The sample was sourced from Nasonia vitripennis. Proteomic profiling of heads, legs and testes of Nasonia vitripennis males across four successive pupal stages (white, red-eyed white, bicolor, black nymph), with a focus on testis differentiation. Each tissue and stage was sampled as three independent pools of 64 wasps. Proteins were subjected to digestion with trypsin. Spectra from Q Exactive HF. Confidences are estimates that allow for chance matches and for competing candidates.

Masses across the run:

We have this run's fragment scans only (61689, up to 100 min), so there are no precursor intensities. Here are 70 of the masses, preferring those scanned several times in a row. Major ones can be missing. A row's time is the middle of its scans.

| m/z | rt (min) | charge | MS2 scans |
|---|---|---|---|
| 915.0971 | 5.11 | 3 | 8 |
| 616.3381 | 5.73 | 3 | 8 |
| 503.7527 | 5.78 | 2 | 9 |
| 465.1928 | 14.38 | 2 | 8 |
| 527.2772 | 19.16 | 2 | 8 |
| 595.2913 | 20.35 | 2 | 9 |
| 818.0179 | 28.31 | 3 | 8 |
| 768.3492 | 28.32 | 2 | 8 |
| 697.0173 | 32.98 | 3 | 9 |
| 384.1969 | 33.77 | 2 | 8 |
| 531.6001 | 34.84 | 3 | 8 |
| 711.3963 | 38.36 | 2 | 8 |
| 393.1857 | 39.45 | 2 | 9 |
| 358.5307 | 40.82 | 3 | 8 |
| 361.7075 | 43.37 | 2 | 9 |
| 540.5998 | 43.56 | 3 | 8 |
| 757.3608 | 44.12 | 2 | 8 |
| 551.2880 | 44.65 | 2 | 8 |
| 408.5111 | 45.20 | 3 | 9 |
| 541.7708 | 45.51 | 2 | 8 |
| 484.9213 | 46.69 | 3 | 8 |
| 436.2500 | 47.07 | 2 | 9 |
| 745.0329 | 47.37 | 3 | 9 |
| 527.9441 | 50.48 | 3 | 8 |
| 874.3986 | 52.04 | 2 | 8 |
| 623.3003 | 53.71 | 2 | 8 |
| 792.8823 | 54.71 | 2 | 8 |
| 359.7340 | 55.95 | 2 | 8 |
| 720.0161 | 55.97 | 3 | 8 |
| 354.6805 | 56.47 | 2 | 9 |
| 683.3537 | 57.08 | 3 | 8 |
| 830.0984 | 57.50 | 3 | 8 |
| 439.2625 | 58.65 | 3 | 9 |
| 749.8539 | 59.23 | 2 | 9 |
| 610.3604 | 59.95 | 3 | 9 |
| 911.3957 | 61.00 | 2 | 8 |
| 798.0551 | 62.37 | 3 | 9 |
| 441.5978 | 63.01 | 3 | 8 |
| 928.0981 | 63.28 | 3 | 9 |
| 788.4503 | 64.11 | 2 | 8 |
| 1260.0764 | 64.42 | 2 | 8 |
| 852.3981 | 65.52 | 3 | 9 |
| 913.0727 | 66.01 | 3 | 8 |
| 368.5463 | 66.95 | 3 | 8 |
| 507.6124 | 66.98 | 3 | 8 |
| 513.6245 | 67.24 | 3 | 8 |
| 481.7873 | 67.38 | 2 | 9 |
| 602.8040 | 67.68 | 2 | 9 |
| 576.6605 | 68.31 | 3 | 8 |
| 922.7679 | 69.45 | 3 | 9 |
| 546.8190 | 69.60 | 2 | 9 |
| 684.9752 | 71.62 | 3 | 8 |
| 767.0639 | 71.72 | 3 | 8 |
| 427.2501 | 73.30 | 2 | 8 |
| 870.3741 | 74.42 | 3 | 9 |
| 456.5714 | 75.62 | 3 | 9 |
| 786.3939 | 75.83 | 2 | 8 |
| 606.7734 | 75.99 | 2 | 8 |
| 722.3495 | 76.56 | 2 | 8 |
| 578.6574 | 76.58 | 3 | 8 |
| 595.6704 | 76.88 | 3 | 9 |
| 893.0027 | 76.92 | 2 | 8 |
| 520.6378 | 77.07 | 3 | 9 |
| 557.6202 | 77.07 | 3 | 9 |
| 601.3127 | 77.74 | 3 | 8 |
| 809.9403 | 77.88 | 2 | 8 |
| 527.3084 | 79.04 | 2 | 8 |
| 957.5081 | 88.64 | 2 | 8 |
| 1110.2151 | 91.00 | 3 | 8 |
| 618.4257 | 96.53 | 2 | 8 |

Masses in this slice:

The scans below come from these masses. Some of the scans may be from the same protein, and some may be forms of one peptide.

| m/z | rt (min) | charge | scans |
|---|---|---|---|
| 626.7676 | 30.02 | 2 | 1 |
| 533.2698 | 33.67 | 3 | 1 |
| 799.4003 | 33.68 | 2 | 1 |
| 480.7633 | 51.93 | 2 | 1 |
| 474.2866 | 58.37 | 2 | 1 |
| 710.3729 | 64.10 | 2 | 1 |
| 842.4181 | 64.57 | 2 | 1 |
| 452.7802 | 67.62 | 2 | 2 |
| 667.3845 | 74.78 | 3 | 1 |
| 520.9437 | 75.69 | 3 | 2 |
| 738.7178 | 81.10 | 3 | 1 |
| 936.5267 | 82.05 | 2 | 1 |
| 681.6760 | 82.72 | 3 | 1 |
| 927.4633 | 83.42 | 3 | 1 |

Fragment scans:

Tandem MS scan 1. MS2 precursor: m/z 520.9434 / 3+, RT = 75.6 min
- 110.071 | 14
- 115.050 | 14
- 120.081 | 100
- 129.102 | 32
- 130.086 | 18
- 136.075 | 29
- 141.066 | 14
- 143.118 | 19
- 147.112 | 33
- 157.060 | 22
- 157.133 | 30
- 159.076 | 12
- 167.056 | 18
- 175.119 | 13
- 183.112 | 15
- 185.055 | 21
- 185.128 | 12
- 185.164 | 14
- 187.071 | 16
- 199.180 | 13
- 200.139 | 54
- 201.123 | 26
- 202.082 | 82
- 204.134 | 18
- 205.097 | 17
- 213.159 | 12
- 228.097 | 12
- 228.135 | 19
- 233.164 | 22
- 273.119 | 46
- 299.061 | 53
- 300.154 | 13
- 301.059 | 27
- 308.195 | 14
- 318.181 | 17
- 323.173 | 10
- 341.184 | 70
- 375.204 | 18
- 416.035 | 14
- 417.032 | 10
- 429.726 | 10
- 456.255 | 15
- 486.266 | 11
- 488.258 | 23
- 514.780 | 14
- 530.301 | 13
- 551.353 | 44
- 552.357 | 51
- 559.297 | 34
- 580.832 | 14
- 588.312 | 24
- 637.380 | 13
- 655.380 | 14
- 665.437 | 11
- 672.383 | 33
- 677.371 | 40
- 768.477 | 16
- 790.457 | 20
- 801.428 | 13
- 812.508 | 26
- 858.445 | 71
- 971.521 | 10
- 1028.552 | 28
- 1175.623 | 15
Fragment annotation:
y1 +K: 147.112
y2 +G: 204.134
y4 +FH: 488.258
y5 +A: 559.297
y6 +L: 672.383
y7 +E: 801.428
y8 +G: 858.445
y8(2+): 429.726
y9 +L: 971.521
y9(2+): 486.266
y10 +G: 1028.552
y10(2+): 514.780
y11 +F: 1175.623
y11(2+): 588.312
b2 +SN: 202.082
b3 +A: 273.119
y1-H2O: 129.102
y1-NH3: 130.086
b2-NH3: 185.055
int(GLG): 228.135
int(LGE): 300.154
int(IFG): 318.181
int(FGLG): 375.204
imm H: 110.071
imm F: 120.081
Proposed peptides:
1) SNAIFGLGELAFHGK [99%]
Source protein: Importin N-terminal domain-containing protein (100121570, A0A7M7G6M4)

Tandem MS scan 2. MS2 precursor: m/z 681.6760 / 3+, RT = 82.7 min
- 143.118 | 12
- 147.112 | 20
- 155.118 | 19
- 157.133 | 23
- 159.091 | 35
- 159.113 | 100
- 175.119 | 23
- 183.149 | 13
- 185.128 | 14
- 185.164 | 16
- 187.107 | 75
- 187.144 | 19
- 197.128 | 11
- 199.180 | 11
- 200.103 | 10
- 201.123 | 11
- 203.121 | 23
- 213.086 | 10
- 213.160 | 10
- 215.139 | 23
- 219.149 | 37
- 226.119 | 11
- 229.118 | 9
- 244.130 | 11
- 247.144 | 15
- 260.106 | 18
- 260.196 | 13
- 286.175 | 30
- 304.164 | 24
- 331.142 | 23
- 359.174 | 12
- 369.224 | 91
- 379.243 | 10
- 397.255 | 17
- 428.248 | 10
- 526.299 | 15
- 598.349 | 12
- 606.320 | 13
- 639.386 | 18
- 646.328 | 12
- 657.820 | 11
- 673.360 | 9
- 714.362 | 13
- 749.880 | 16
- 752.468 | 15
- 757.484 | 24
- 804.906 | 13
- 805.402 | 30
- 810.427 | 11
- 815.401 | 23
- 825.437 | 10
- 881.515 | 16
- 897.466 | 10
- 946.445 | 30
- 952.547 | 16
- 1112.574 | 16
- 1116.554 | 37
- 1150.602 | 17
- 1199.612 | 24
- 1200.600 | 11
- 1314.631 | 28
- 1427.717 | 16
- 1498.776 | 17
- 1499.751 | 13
Fragment annotation:
y1 +K: 147.112
y2 +L: 260.196
y3 +H: 397.255
y4 +E: 526.299
y5 +L: 639.386
y6 +L: 752.468
y7 +E: 881.515
y8 +A: 952.547
y9 +C[+57.0215]: 1112.574
y10 +S: 1199.612
y11 +D: 1314.631
y11(2+): 657.820
y12 +L: 1427.717
y12(2+): 714.362
y13(2+) +A: 749.880
b2 +SV: 187.107
b3 +V: 286.175
y3-H2O: 379.243
y14-H2O(2+): 804.906
y14-NH3(2+): 805.402
a2: 159.113
int(AL-CO): 157.133
int(AL): 185.128
int(QA): 200.103
int(LD-CO): 201.123
int(LD): 229.118
int(MQ): 260.106
int(MQA): 331.142
int(VMQ): 359.174
Proposed peptides:
1) SVVMQALDSC[+57.0215]AELLEHLK [90%]
Source protein: Importin N-terminal domain-containing protein (100121570, A0A7M7G6M4)

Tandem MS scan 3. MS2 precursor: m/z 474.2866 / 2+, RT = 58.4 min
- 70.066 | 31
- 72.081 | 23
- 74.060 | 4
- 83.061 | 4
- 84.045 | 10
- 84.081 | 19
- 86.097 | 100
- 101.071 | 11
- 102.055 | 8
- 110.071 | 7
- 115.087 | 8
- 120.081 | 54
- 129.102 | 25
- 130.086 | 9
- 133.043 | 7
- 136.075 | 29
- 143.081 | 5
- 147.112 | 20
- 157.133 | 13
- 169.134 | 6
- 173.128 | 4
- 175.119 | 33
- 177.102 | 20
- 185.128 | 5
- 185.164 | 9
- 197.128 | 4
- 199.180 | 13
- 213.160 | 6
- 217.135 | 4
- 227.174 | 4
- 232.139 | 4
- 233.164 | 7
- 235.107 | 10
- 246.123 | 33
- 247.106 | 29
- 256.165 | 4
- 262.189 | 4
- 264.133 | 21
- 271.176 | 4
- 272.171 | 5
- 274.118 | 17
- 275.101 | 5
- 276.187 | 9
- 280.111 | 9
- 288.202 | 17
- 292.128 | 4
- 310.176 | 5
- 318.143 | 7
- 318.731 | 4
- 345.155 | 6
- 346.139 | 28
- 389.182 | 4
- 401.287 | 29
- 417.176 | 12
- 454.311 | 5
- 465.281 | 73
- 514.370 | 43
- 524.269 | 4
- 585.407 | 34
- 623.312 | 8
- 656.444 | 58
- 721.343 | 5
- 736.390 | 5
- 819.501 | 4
Fragment annotation:
y1 +R: 175.119
y2 +L: 288.202
y3 +L: 401.287
y4 +L: 514.370
y5 +A: 585.407
y6 +A: 656.444
y7 +Y: 819.501
b2 +QY: 292.128
y2-NH3: 271.176
b2-H2O: 274.118
b2-NH3: 275.101
b3-H2O: 345.155
b3-NH3: 346.139
b4-NH3: 417.176
a1: 101.071
a2: 264.133
prec-H2O(2+): 465.281
int(AA-CO): 115.087
int(AA): 143.081
int(AL-CO): 157.133
int(AL): 185.128
int(LL-CO): 199.180
int(LL): 227.174
int(YA): 235.107
int(AAL): 256.165
imm Q-NH3: 84.045
imm L/I: 86.097
imm Y: 136.075
Proposed peptides:
1) QYAALLLR [99%]
Source protein: Importin N-terminal domain-containing protein (100121570, A0A7M7G6M4)

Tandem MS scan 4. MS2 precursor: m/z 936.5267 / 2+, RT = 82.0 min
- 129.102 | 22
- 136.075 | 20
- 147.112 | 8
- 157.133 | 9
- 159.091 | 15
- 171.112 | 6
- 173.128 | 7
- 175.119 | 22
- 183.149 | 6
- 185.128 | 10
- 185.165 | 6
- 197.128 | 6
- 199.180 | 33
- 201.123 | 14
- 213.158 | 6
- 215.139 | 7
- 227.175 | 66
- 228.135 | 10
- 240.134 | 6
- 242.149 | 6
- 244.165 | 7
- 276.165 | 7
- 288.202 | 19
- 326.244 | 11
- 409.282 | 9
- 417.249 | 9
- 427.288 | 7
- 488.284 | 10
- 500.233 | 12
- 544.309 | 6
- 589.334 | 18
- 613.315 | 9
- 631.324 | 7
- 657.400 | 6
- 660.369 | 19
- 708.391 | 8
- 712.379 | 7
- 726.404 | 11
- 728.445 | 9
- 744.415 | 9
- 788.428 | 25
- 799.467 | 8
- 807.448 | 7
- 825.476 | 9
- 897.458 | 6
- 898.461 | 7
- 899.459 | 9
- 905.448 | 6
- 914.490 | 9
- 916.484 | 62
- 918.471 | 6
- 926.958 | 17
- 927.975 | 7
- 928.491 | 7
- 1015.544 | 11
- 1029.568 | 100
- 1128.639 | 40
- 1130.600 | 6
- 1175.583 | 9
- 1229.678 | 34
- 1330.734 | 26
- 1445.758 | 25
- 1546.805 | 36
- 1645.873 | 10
Fragment annotation:
y1 +R: 175.119
y2 +L: 288.202
y3 +E: 417.249
y4 +A: 488.284
y5 +T: 589.334
y6 +A: 660.369
y7 +Q: 788.428
y8 +Q: 916.484
y9 +I: 1029.568
y10 +V: 1128.639
y11 +T: 1229.678
y12 +T: 1330.734
y13 +D: 1445.758
y14 +T: 1546.805
y15 +V: 1645.873
b2 +LL: 227.175
b3 +V: 326.244
b4 +T: 427.288
b7 +DTT: 744.415
y8-NH3: 899.459
b4-H2O: 409.282
b7-H2O: 726.404
b8-H2O: 825.476
a2: 199.180
int(VT-CO): 173.128
int(LV-CO): 185.165
int(VT): 201.123
int(LV): 213.158
int(IQ): 242.149
Proposed peptides:
1) LLVTDTTVIQQATAELR [99%]
Source protein: Importin N-terminal domain-containing protein (100121570, A0A7M7G6M4)

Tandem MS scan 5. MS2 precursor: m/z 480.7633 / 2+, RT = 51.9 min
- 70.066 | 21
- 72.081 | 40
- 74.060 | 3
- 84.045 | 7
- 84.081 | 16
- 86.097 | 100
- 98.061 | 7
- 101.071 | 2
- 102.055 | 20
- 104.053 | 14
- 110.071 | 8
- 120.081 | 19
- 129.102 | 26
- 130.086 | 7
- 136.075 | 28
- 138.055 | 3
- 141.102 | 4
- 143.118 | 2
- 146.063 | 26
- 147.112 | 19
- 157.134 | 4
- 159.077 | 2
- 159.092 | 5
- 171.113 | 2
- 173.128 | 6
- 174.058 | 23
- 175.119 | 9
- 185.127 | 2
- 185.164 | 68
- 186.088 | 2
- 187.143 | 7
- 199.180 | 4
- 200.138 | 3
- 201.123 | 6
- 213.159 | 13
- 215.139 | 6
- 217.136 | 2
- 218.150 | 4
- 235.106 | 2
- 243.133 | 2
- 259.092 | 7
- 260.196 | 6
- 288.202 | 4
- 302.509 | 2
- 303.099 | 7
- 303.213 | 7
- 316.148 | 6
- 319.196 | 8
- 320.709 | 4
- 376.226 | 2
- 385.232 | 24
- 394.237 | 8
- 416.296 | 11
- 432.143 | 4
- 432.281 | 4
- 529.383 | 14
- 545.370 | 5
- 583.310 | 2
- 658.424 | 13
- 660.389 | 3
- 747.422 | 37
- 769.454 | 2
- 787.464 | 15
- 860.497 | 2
Fragment annotation:
y1 +K: 147.112
y2 +R: 303.213
y3 +I: 416.296
y4 +I: 529.383
y5 +E: 658.424
y6 +E: 787.464
y6(2+): 394.237
b1 +[+42.0106]-M: 174.058
b2 +E: 303.099
b3 +E: 432.143
y1-H2O: 129.102
y1-NH3: 130.086
y5-H2O(2+): 320.709
y6-H2O: 769.454
y6-H2O(2+): 385.232
a1: 146.063
int(EI-CO): 215.139
int(EI): 243.133
int(EE): 259.092
imm E-H2O: 84.045
imm K-NH3: 84.081
imm L/I: 86.097
imm E: 102.055
imm M: 104.053
Proposed peptides:
1) [+42.0106]-MEEIIRK [99%]
Source protein: Importin N-terminal domain-containing protein (100121570, A0A7M7G6M4)
Probable co-eluting peptide: VISDILTAK, 2+, precursor 480.29. Ions: b2 213.159, y2 218.150, y3 319.196, y4 432.281, y6 660.389, y7 747.422

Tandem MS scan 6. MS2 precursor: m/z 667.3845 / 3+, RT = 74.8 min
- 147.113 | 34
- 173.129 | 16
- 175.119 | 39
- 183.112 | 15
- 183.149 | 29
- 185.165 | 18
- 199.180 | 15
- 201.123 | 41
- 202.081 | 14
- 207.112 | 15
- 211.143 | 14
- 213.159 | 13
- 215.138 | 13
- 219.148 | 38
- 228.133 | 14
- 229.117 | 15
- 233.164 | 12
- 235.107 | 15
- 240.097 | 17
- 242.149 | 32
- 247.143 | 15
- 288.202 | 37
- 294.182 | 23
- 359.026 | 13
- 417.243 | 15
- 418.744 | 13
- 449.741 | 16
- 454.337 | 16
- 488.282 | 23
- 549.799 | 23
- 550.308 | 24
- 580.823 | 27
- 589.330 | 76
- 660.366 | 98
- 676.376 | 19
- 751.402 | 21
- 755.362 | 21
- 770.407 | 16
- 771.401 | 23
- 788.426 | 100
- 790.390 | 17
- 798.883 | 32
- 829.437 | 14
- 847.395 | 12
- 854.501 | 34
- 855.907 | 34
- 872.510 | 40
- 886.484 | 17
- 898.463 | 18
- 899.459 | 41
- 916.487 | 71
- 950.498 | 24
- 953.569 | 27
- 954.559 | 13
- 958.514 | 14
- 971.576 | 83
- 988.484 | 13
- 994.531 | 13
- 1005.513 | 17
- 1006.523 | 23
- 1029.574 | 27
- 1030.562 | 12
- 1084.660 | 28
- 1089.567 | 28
Compared with scan 4, this peptide measures about 128.09 Da heavier. Shared peaks include that scan's y2, y3, y4, y5, y6, y7, y8 and y9. Moved by the same mass: that scan's b3 to 454.337 (b4 here), b7 to 872.510 (b8 here).
Fragment annotation:
y1 +R: 175.119
y2 +L: 288.202
y3 +E: 417.243
y4 +A: 488.282
y5 +T: 589.330
y6 +A: 660.366
y7 +Q: 788.426
y8 +Q: 916.487
y9 +I: 1029.574
b4: 454.337
b8: 872.510
b9 +V: 971.576
b10 +I: 1084.660
y7-H2O: 770.407
y7-NH3: 771.401
y8-NH3: 899.459
y8-H2O(2+): 449.741
b8-H2O: 854.501
b9-H2O: 953.569
int(VT-CO): 173.129
int(VT-H2O): 183.112
int(LV-CO): 185.165
int(VT): 201.123
int(LV): 213.159
int(IQ): 242.149
Proposed peptides:
1) KLLVTDTTVIQQATAELR [99%]
Source protein: Importin N-terminal domain-containing protein (100121570, A0A7M7G6M4)

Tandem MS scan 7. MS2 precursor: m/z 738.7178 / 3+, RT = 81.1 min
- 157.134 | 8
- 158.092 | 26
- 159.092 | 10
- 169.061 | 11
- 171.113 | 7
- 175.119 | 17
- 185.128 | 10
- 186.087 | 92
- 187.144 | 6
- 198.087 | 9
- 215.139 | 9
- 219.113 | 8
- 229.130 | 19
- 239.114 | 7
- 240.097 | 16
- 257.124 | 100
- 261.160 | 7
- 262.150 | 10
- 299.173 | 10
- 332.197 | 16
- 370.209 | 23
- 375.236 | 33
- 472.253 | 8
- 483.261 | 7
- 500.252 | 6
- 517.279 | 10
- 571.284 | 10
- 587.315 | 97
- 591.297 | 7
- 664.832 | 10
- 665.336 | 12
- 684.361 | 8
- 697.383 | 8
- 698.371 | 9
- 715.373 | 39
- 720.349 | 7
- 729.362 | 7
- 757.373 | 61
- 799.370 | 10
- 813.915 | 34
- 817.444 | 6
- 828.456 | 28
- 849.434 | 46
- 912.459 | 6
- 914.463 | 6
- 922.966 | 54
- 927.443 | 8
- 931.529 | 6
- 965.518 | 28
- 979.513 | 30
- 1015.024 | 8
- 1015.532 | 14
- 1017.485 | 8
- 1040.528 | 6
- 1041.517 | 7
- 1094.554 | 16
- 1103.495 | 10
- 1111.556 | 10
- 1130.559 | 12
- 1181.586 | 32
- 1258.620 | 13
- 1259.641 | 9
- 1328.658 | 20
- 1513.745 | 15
Fragment annotation:
y1 +R: 175.119
y2 +S: 262.150
y3 +I: 375.236
y5 +PD: 587.315
y6 +Q: 715.373
y7 +L: 828.456
y8 +H: 965.518
y8(2+): 483.261
y9 +E: 1094.554
y10 +S: 1181.586
y10(2+): 591.297
y11 +F: 1328.658
y11(2+): 664.832
y13 +GQ: 1513.745
y13(2+): 757.373
y14(2+) +L: 813.915
y15(2+) +A: 849.434
y16(2+) +F: 922.966
y17(2+) +L: 979.513
y18(2+) +A: 1015.024
b2 +NA: 186.087
b3 +A: 257.124
b4 +L: 370.209
b5 +F: 517.279
y4-H2O: 472.253
y12-NH3(2+): 720.349
y16-NH3(2+): 914.463
b2-NH3: 169.061
b3-H2O: 239.114
b3-NH3: 240.097
b5-NH3: 500.252
b6-NH3: 571.284
b10-H2O: 1015.532
a2: 158.092
a3: 229.130
int(AL-CO): 157.134
int(LG): 171.113
int(AL): 185.128
int(FA): 219.113
int(LF): 261.160
int(LGQ): 299.173
int(ALF): 332.197
y11(2+) isotope: 665.336
Proposed peptides:
1) NAALFALGQFSEHLQPDISR [99%]
Source protein: Importin N-terminal domain-containing protein (100121570, A0A7M7G6M4)

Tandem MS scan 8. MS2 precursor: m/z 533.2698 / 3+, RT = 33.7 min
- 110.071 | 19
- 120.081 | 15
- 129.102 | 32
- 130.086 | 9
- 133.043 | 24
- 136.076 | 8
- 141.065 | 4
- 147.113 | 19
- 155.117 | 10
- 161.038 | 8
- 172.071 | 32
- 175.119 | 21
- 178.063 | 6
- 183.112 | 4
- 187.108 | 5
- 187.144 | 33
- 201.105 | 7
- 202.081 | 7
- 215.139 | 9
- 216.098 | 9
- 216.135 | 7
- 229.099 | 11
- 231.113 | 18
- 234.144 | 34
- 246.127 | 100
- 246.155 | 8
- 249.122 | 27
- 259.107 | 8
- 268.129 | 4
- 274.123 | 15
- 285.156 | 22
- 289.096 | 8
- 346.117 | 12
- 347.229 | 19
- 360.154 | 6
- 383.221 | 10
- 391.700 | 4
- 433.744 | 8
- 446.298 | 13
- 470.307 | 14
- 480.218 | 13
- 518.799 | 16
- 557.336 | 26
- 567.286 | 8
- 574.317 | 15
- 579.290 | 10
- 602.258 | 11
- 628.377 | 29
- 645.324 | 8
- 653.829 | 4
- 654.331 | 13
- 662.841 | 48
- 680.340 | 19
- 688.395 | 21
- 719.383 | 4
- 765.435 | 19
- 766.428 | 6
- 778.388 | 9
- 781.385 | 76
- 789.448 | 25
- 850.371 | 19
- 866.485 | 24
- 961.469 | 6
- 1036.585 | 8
Fragment annotation:
y1 +R: 175.119
y4 +PVV: 470.307
y5 +S: 557.336
y6 +A: 628.377
y7 +H: 765.435
y7(2+): 383.221
y8 +T: 866.485
y8(2+): 433.744
y10 +GI: 1036.585
y10(2+): 518.799
y12(2+) +C[+57.0215]Q: 662.841
y13(2+) +I: 719.383
b2 +C[+57.0215]I: 274.123
y11-NH3(2+): 574.317
y12-NH3(2+): 654.331
a1: 133.043
a2: 246.127
int(C[+57.0215]QG): 346.117
imm H: 110.071
Proposed peptides:
1) C[+57.0215]IC[+57.0215]QGITHASPVVR [99%]
Source protein: Importin N-terminal domain-containing protein (100121570, A0A7M7G6M4)
Probable co-eluting peptide: EFTNQVISK, 2+, precursor 533.28. Ions: y1 147.113, y2 234.144, y3 347.229, y4 446.298, y6 688.395, y7 789.448

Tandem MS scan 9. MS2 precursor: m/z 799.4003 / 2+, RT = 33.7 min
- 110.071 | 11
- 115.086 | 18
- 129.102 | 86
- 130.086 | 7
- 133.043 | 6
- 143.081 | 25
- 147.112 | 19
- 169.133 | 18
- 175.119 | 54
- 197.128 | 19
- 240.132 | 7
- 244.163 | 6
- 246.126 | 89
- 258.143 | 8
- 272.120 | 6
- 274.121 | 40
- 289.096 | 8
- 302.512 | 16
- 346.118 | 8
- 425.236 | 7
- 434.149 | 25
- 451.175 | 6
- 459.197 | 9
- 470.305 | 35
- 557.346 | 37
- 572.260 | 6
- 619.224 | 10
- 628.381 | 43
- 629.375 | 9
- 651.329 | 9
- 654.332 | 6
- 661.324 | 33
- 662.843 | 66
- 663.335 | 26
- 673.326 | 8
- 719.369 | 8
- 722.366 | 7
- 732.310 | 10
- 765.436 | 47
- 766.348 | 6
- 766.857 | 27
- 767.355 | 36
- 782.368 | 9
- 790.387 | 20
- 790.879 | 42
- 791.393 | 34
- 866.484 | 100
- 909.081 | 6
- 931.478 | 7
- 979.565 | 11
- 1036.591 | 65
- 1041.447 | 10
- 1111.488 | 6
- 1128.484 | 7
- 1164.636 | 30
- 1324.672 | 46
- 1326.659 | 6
Same neutral mass as scan 8, in a different charge state and at about the same time. Recurring here: scan 8's y1, y4, y5, y6, y7, y8, y10 and y12(2+).
Fragment annotation:
y1 +R: 175.119
y4 +PVV: 470.305
y5 +S: 557.346
y6 +A: 628.381
y7 +H: 765.436
y8 +T: 866.484
y9 +I: 979.565
y10 +G: 1036.591
y11 +Q: 1164.636
y12 +C[+57.0215]: 1324.672
y12(2+): 662.843
b2 +C[+57.0215]I: 274.121
b3 +C[+57.0215]: 434.149
b5 +QG: 619.224
b6 +I: 732.310
b9 +THA: 1041.447
b10 +S: 1128.484
y8-NH3(2+): 425.236
y12-NH3(2+): 654.332
a1: 133.043
a2: 246.126
prec-H2O(2+): 790.387
prec-NH3(2+): 790.879
int(PV-CO): 169.133
int(PV): 197.128
int(C[+57.0215]Q): 289.096
int(C[+57.0215]QG): 346.118
int(IC[+57.0215]QG): 459.197
imm H: 110.071
Proposed peptides:
1) C[+57.0215]IC[+57.0215]QGITHASPVVR [99%]
Source protein: Importin N-terminal domain-containing protein (100121570, A0A7M7G6M4)

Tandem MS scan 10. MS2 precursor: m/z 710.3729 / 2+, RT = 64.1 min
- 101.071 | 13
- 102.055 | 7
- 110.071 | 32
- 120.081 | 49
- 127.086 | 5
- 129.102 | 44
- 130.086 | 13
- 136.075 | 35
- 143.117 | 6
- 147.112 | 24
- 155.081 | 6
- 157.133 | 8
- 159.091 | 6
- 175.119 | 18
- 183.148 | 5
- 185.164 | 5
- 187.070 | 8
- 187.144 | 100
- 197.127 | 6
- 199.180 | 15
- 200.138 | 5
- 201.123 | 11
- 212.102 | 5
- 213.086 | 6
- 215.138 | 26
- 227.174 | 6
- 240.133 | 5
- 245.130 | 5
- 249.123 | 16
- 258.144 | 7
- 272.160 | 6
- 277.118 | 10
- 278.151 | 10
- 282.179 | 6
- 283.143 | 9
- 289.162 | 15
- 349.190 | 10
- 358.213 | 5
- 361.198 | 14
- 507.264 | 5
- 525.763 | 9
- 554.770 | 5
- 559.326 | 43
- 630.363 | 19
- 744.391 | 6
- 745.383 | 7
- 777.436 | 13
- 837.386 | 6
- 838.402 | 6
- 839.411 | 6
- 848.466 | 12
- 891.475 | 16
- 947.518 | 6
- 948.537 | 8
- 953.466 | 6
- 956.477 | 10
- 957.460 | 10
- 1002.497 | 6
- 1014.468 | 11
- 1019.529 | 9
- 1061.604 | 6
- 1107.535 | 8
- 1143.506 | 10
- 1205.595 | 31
Fragment annotation:
y1 +K: 147.112
y2 +M: 278.151
y3 +A: 349.190
y5 +PL: 559.326
y6 +A: 630.363
y7 +F: 777.436
y8 +N: 891.475
y9 +Q: 1019.529
y11 +GE: 1205.595
b2 +TI: 215.138
b3 +G: 272.160
y1-H2O: 129.102
y1-NH3: 130.086
y9-NH3: 1002.497
b2-H2O: 197.127
a2: 187.144
int(GE): 187.070
int(APL): 282.179
imm Q: 101.071
imm E: 102.055
imm F: 120.081
Proposed peptides:
1) TIGEQNFAPLAMK [90%]
Source protein: Importin N-terminal domain-containing protein (100121570, A0A7M7G6M4)

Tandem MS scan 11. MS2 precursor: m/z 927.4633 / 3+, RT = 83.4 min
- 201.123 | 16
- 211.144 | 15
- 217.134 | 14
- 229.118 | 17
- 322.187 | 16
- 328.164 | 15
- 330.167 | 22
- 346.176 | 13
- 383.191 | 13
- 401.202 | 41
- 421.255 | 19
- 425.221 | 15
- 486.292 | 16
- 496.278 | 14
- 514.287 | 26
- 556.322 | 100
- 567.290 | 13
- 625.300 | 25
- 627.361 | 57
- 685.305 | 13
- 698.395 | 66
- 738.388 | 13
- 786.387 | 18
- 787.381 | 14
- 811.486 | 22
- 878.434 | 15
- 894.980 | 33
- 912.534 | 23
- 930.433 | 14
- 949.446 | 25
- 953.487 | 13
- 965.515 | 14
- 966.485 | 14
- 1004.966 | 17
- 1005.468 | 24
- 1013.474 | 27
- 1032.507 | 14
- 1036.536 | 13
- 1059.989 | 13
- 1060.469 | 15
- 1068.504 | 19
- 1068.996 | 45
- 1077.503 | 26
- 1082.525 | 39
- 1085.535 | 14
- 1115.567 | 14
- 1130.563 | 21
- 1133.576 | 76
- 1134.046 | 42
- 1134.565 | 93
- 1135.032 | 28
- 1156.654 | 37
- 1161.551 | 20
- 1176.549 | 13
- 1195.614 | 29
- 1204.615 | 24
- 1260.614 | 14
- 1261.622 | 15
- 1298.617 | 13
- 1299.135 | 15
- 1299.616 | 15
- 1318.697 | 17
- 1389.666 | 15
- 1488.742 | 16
Fragment annotation:
y3 +FMK: 425.221
y5 +AE: 625.300
y6 +I: 738.388
y8 +NL: 965.515
y16(2+): 949.446
y17(2+) +Q: 1013.474
y18(2+) +Q: 1077.503
y19(2+) +I: 1134.046
y22(2+) +TDI: 1298.617
b4: 401.202
b5 +I: 514.287
y17-NH3(2+): 1004.966
y18-H2O(2+): 1068.504
y18-NH3(2+): 1068.996
b4-H2O: 383.191
b5-H2O: 496.278
a5: 486.292
int(TDI): 330.167
y17-NH3(2+) isotope: 1005.468
Proposed peptides:
1) IATDIIQQENTDDETKNLIAEFMK [90%]
Source protein: Importin N-terminal domain-containing protein (100121570, A0A7M7G6M4)

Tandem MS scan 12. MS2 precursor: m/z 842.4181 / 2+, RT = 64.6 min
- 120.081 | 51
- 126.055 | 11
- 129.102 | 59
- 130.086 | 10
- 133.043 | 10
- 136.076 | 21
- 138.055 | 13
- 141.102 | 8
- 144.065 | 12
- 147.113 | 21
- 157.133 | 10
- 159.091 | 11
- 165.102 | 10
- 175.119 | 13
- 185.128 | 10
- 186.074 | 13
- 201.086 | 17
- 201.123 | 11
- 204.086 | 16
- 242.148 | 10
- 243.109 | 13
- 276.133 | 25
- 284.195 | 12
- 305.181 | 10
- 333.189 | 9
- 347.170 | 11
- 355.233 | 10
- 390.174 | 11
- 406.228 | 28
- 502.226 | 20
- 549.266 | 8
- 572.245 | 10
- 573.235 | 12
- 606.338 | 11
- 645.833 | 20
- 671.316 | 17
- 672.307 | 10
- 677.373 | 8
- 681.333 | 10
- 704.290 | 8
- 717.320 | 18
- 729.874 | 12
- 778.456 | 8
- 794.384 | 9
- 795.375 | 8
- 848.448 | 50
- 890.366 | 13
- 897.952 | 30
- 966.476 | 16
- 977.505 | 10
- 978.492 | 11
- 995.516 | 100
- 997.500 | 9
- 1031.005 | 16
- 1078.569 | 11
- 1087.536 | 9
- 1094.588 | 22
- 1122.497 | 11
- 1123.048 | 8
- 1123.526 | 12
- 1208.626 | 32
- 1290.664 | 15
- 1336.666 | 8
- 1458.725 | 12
Fragment annotation:
y1 +K: 147.113
y3 +GT: 305.181
y4 +T: 406.228
y6 +TV: 606.338
y7 +A: 677.373
y9 +GN: 848.448
y10 +F: 995.516
y11 +V: 1094.588
y12 +N: 1208.626
y13 +Q: 1336.666
b2 +EA: 201.086
y1-H2O: 129.102
y1-NH3: 130.086
y10-H2O: 977.505
y10-NH3: 978.492
b5-H2O: 572.245
b5-NH3: 573.235
b6-H2O: 671.316
b6-NH3: 672.307
int(TV): 201.123
int(QN): 243.109
int(FQ): 276.133
int(AFQ): 347.170
int(FQN): 390.174
imm F: 120.081
Proposed peptides:
1) EAFQNVFGNATVTGTK [99%]
Source protein: Non-canonical purine NTP phosphatase/PRRC1 domain-containing protein (A0A7M7Q4F1)

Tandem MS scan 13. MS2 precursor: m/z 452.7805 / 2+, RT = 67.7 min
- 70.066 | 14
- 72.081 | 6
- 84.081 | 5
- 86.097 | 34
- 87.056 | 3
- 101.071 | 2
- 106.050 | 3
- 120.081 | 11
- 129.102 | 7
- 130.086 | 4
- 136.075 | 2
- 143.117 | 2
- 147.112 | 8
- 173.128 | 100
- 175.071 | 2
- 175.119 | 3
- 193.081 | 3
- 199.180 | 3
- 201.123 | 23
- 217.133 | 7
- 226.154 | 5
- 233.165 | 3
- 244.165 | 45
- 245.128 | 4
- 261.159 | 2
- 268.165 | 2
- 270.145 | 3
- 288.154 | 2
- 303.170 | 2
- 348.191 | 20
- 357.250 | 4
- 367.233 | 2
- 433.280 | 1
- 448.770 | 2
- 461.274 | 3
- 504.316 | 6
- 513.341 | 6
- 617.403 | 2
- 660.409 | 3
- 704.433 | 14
Fragment annotation:
y1 +K: 147.112
y2 +P: 244.165
y3 +I: 357.250
y4 +F: 504.316
y5 +I: 617.403
y6 +S: 704.433
b2 +SL: 201.123
b3 +S: 288.154
y1-H2O: 129.102
y1-NH3: 130.086
y2-H2O: 226.154
b3-H2O: 270.145
a2: 173.128
int(IF-CO): 233.165
int(IF): 261.159
int(SIF): 348.191
int(LSIF): 461.274
imm P: 70.066
imm K-NH3: 84.081
imm L/I: 86.097
imm F: 120.081
Proposed peptides:
1) SLSIFIPK [99%]
Source protein: Importin N-terminal domain-containing protein (100121570, A0A7M7G6M4)

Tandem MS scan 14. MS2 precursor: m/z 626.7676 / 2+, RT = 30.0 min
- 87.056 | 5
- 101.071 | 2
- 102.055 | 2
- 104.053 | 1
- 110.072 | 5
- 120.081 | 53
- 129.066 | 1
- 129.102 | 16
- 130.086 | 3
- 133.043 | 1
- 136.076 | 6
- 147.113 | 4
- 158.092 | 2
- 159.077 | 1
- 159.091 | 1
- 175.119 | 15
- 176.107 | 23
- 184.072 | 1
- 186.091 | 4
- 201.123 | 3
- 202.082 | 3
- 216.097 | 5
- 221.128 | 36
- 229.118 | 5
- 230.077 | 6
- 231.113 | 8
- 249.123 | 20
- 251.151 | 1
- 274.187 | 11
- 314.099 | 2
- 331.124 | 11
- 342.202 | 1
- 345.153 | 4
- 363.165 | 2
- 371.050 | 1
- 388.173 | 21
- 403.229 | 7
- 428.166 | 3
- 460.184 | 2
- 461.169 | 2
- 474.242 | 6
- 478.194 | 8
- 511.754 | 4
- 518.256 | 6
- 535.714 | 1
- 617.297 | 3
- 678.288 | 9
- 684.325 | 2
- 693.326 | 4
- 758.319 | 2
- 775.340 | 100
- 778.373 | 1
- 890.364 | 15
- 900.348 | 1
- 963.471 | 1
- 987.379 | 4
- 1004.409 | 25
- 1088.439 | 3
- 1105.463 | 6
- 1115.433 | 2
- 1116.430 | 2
Fragment annotation:
y1 +R: 175.119
y2 +V: 274.187
y3 +E: 403.229
y4 +D: 518.256
y5 +C[+57.0215]: 678.288
y6 +P: 775.340
y6(2+): 388.173
y7 +D: 890.364
y8 +N: 1004.409
y9 +T: 1105.463
b2 +FT: 249.123
b3 +N: 363.165
b4 +D: 478.194
y1-NH3: 158.092
y6-NH3: 758.319
y8-NH3: 987.379
y9-NH3: 1088.439
b2-H2O: 231.113
b3-H2O: 345.153
b4-H2O: 460.184
b4-NH3: 461.169
a2: 221.128
int(EV-CO): 201.123
int(ND-CO): 202.082
int(TN): 216.097
int(EV): 229.118
int(ND): 230.077
int(TND): 331.124
imm N: 87.056
imm E: 102.055
imm F: 120.081
imm C(cam): 133.043
Proposed peptides:
1) FTNDPC[+57.0215]DEVR [99%]
Source protein: Importin N-terminal domain-containing protein (100121570, A0A7M7G6M4)

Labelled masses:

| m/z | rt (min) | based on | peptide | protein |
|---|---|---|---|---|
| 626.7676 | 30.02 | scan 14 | FTNDPC[+57.0215]DEVR | Importin N-terminal domain-containing protein (A0A7M7G6M4) |
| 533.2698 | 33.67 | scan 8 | C[+57.0215]IC[+57.0215]QGITHASPVVR | Importin N-terminal domain-containing protein (A0A7M7G6M4) |
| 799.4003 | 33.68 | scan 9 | C[+57.0215]IC[+57.0215]QGITHASPVVR | Importin N-terminal domain-containing protein (A0A7M7G6M4) |
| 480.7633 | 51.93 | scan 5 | [+42.0106]-MEEIIRK | Importin N-terminal domain-containing protein (A0A7M7G6M4) |
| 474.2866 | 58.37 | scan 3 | QYAALLLR | Importin N-terminal domain-containing protein (A0A7M7G6M4) |
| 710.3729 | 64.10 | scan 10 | TIGEQNFAPLAMK | Importin N-terminal domain-containing protein (A0A7M7G6M4) |
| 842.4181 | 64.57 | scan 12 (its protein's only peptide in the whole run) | EAFQNVFGNATVTGTK | Non-canonical purine NTP phosphatase/PRRC1 domain-containing protein (A0A7M7Q4F1) (rests on one peptide) |
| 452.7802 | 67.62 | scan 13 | SLSIFIPK | Importin N-terminal domain-containing protein (A0A7M7G6M4) |
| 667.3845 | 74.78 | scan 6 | KLLVTDTTVIQQATAELR | Importin N-terminal domain-containing protein (A0A7M7G6M4) |
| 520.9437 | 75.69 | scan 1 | SNAIFGLGELAFHGK | Importin N-terminal domain-containing protein (A0A7M7G6M4) |
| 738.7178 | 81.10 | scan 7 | NAALFALGQFSEHLQPDISR | Importin N-terminal domain-containing protein (A0A7M7G6M4) |
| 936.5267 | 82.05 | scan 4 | LLVTDTTVIQQATAELR | Importin N-terminal domain-containing protein (A0A7M7G6M4) |
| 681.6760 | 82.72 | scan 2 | SVVMQALDSC[+57.0215]AELLEHLK | Importin N-terminal domain-containing protein (A0A7M7G6M4) |
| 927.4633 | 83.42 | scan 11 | IATDIIQQENTDDETKNLIAEFMK | Importin N-terminal domain-containing protein (A0A7M7G6M4) |

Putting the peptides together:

- Scans 1, 2, 3, 4, 5, 6, 7, 8, 9, 10, 11, 13 and 14: 12 peptides of Importin N-terminal domain-containing protein (100121570, A0A7M7G6M4). These scans cover residues 1-24, 50-57, 391-424, 556-568, 749-756, 768-785, 910-934 and 1029-1052 of its 1082 residues.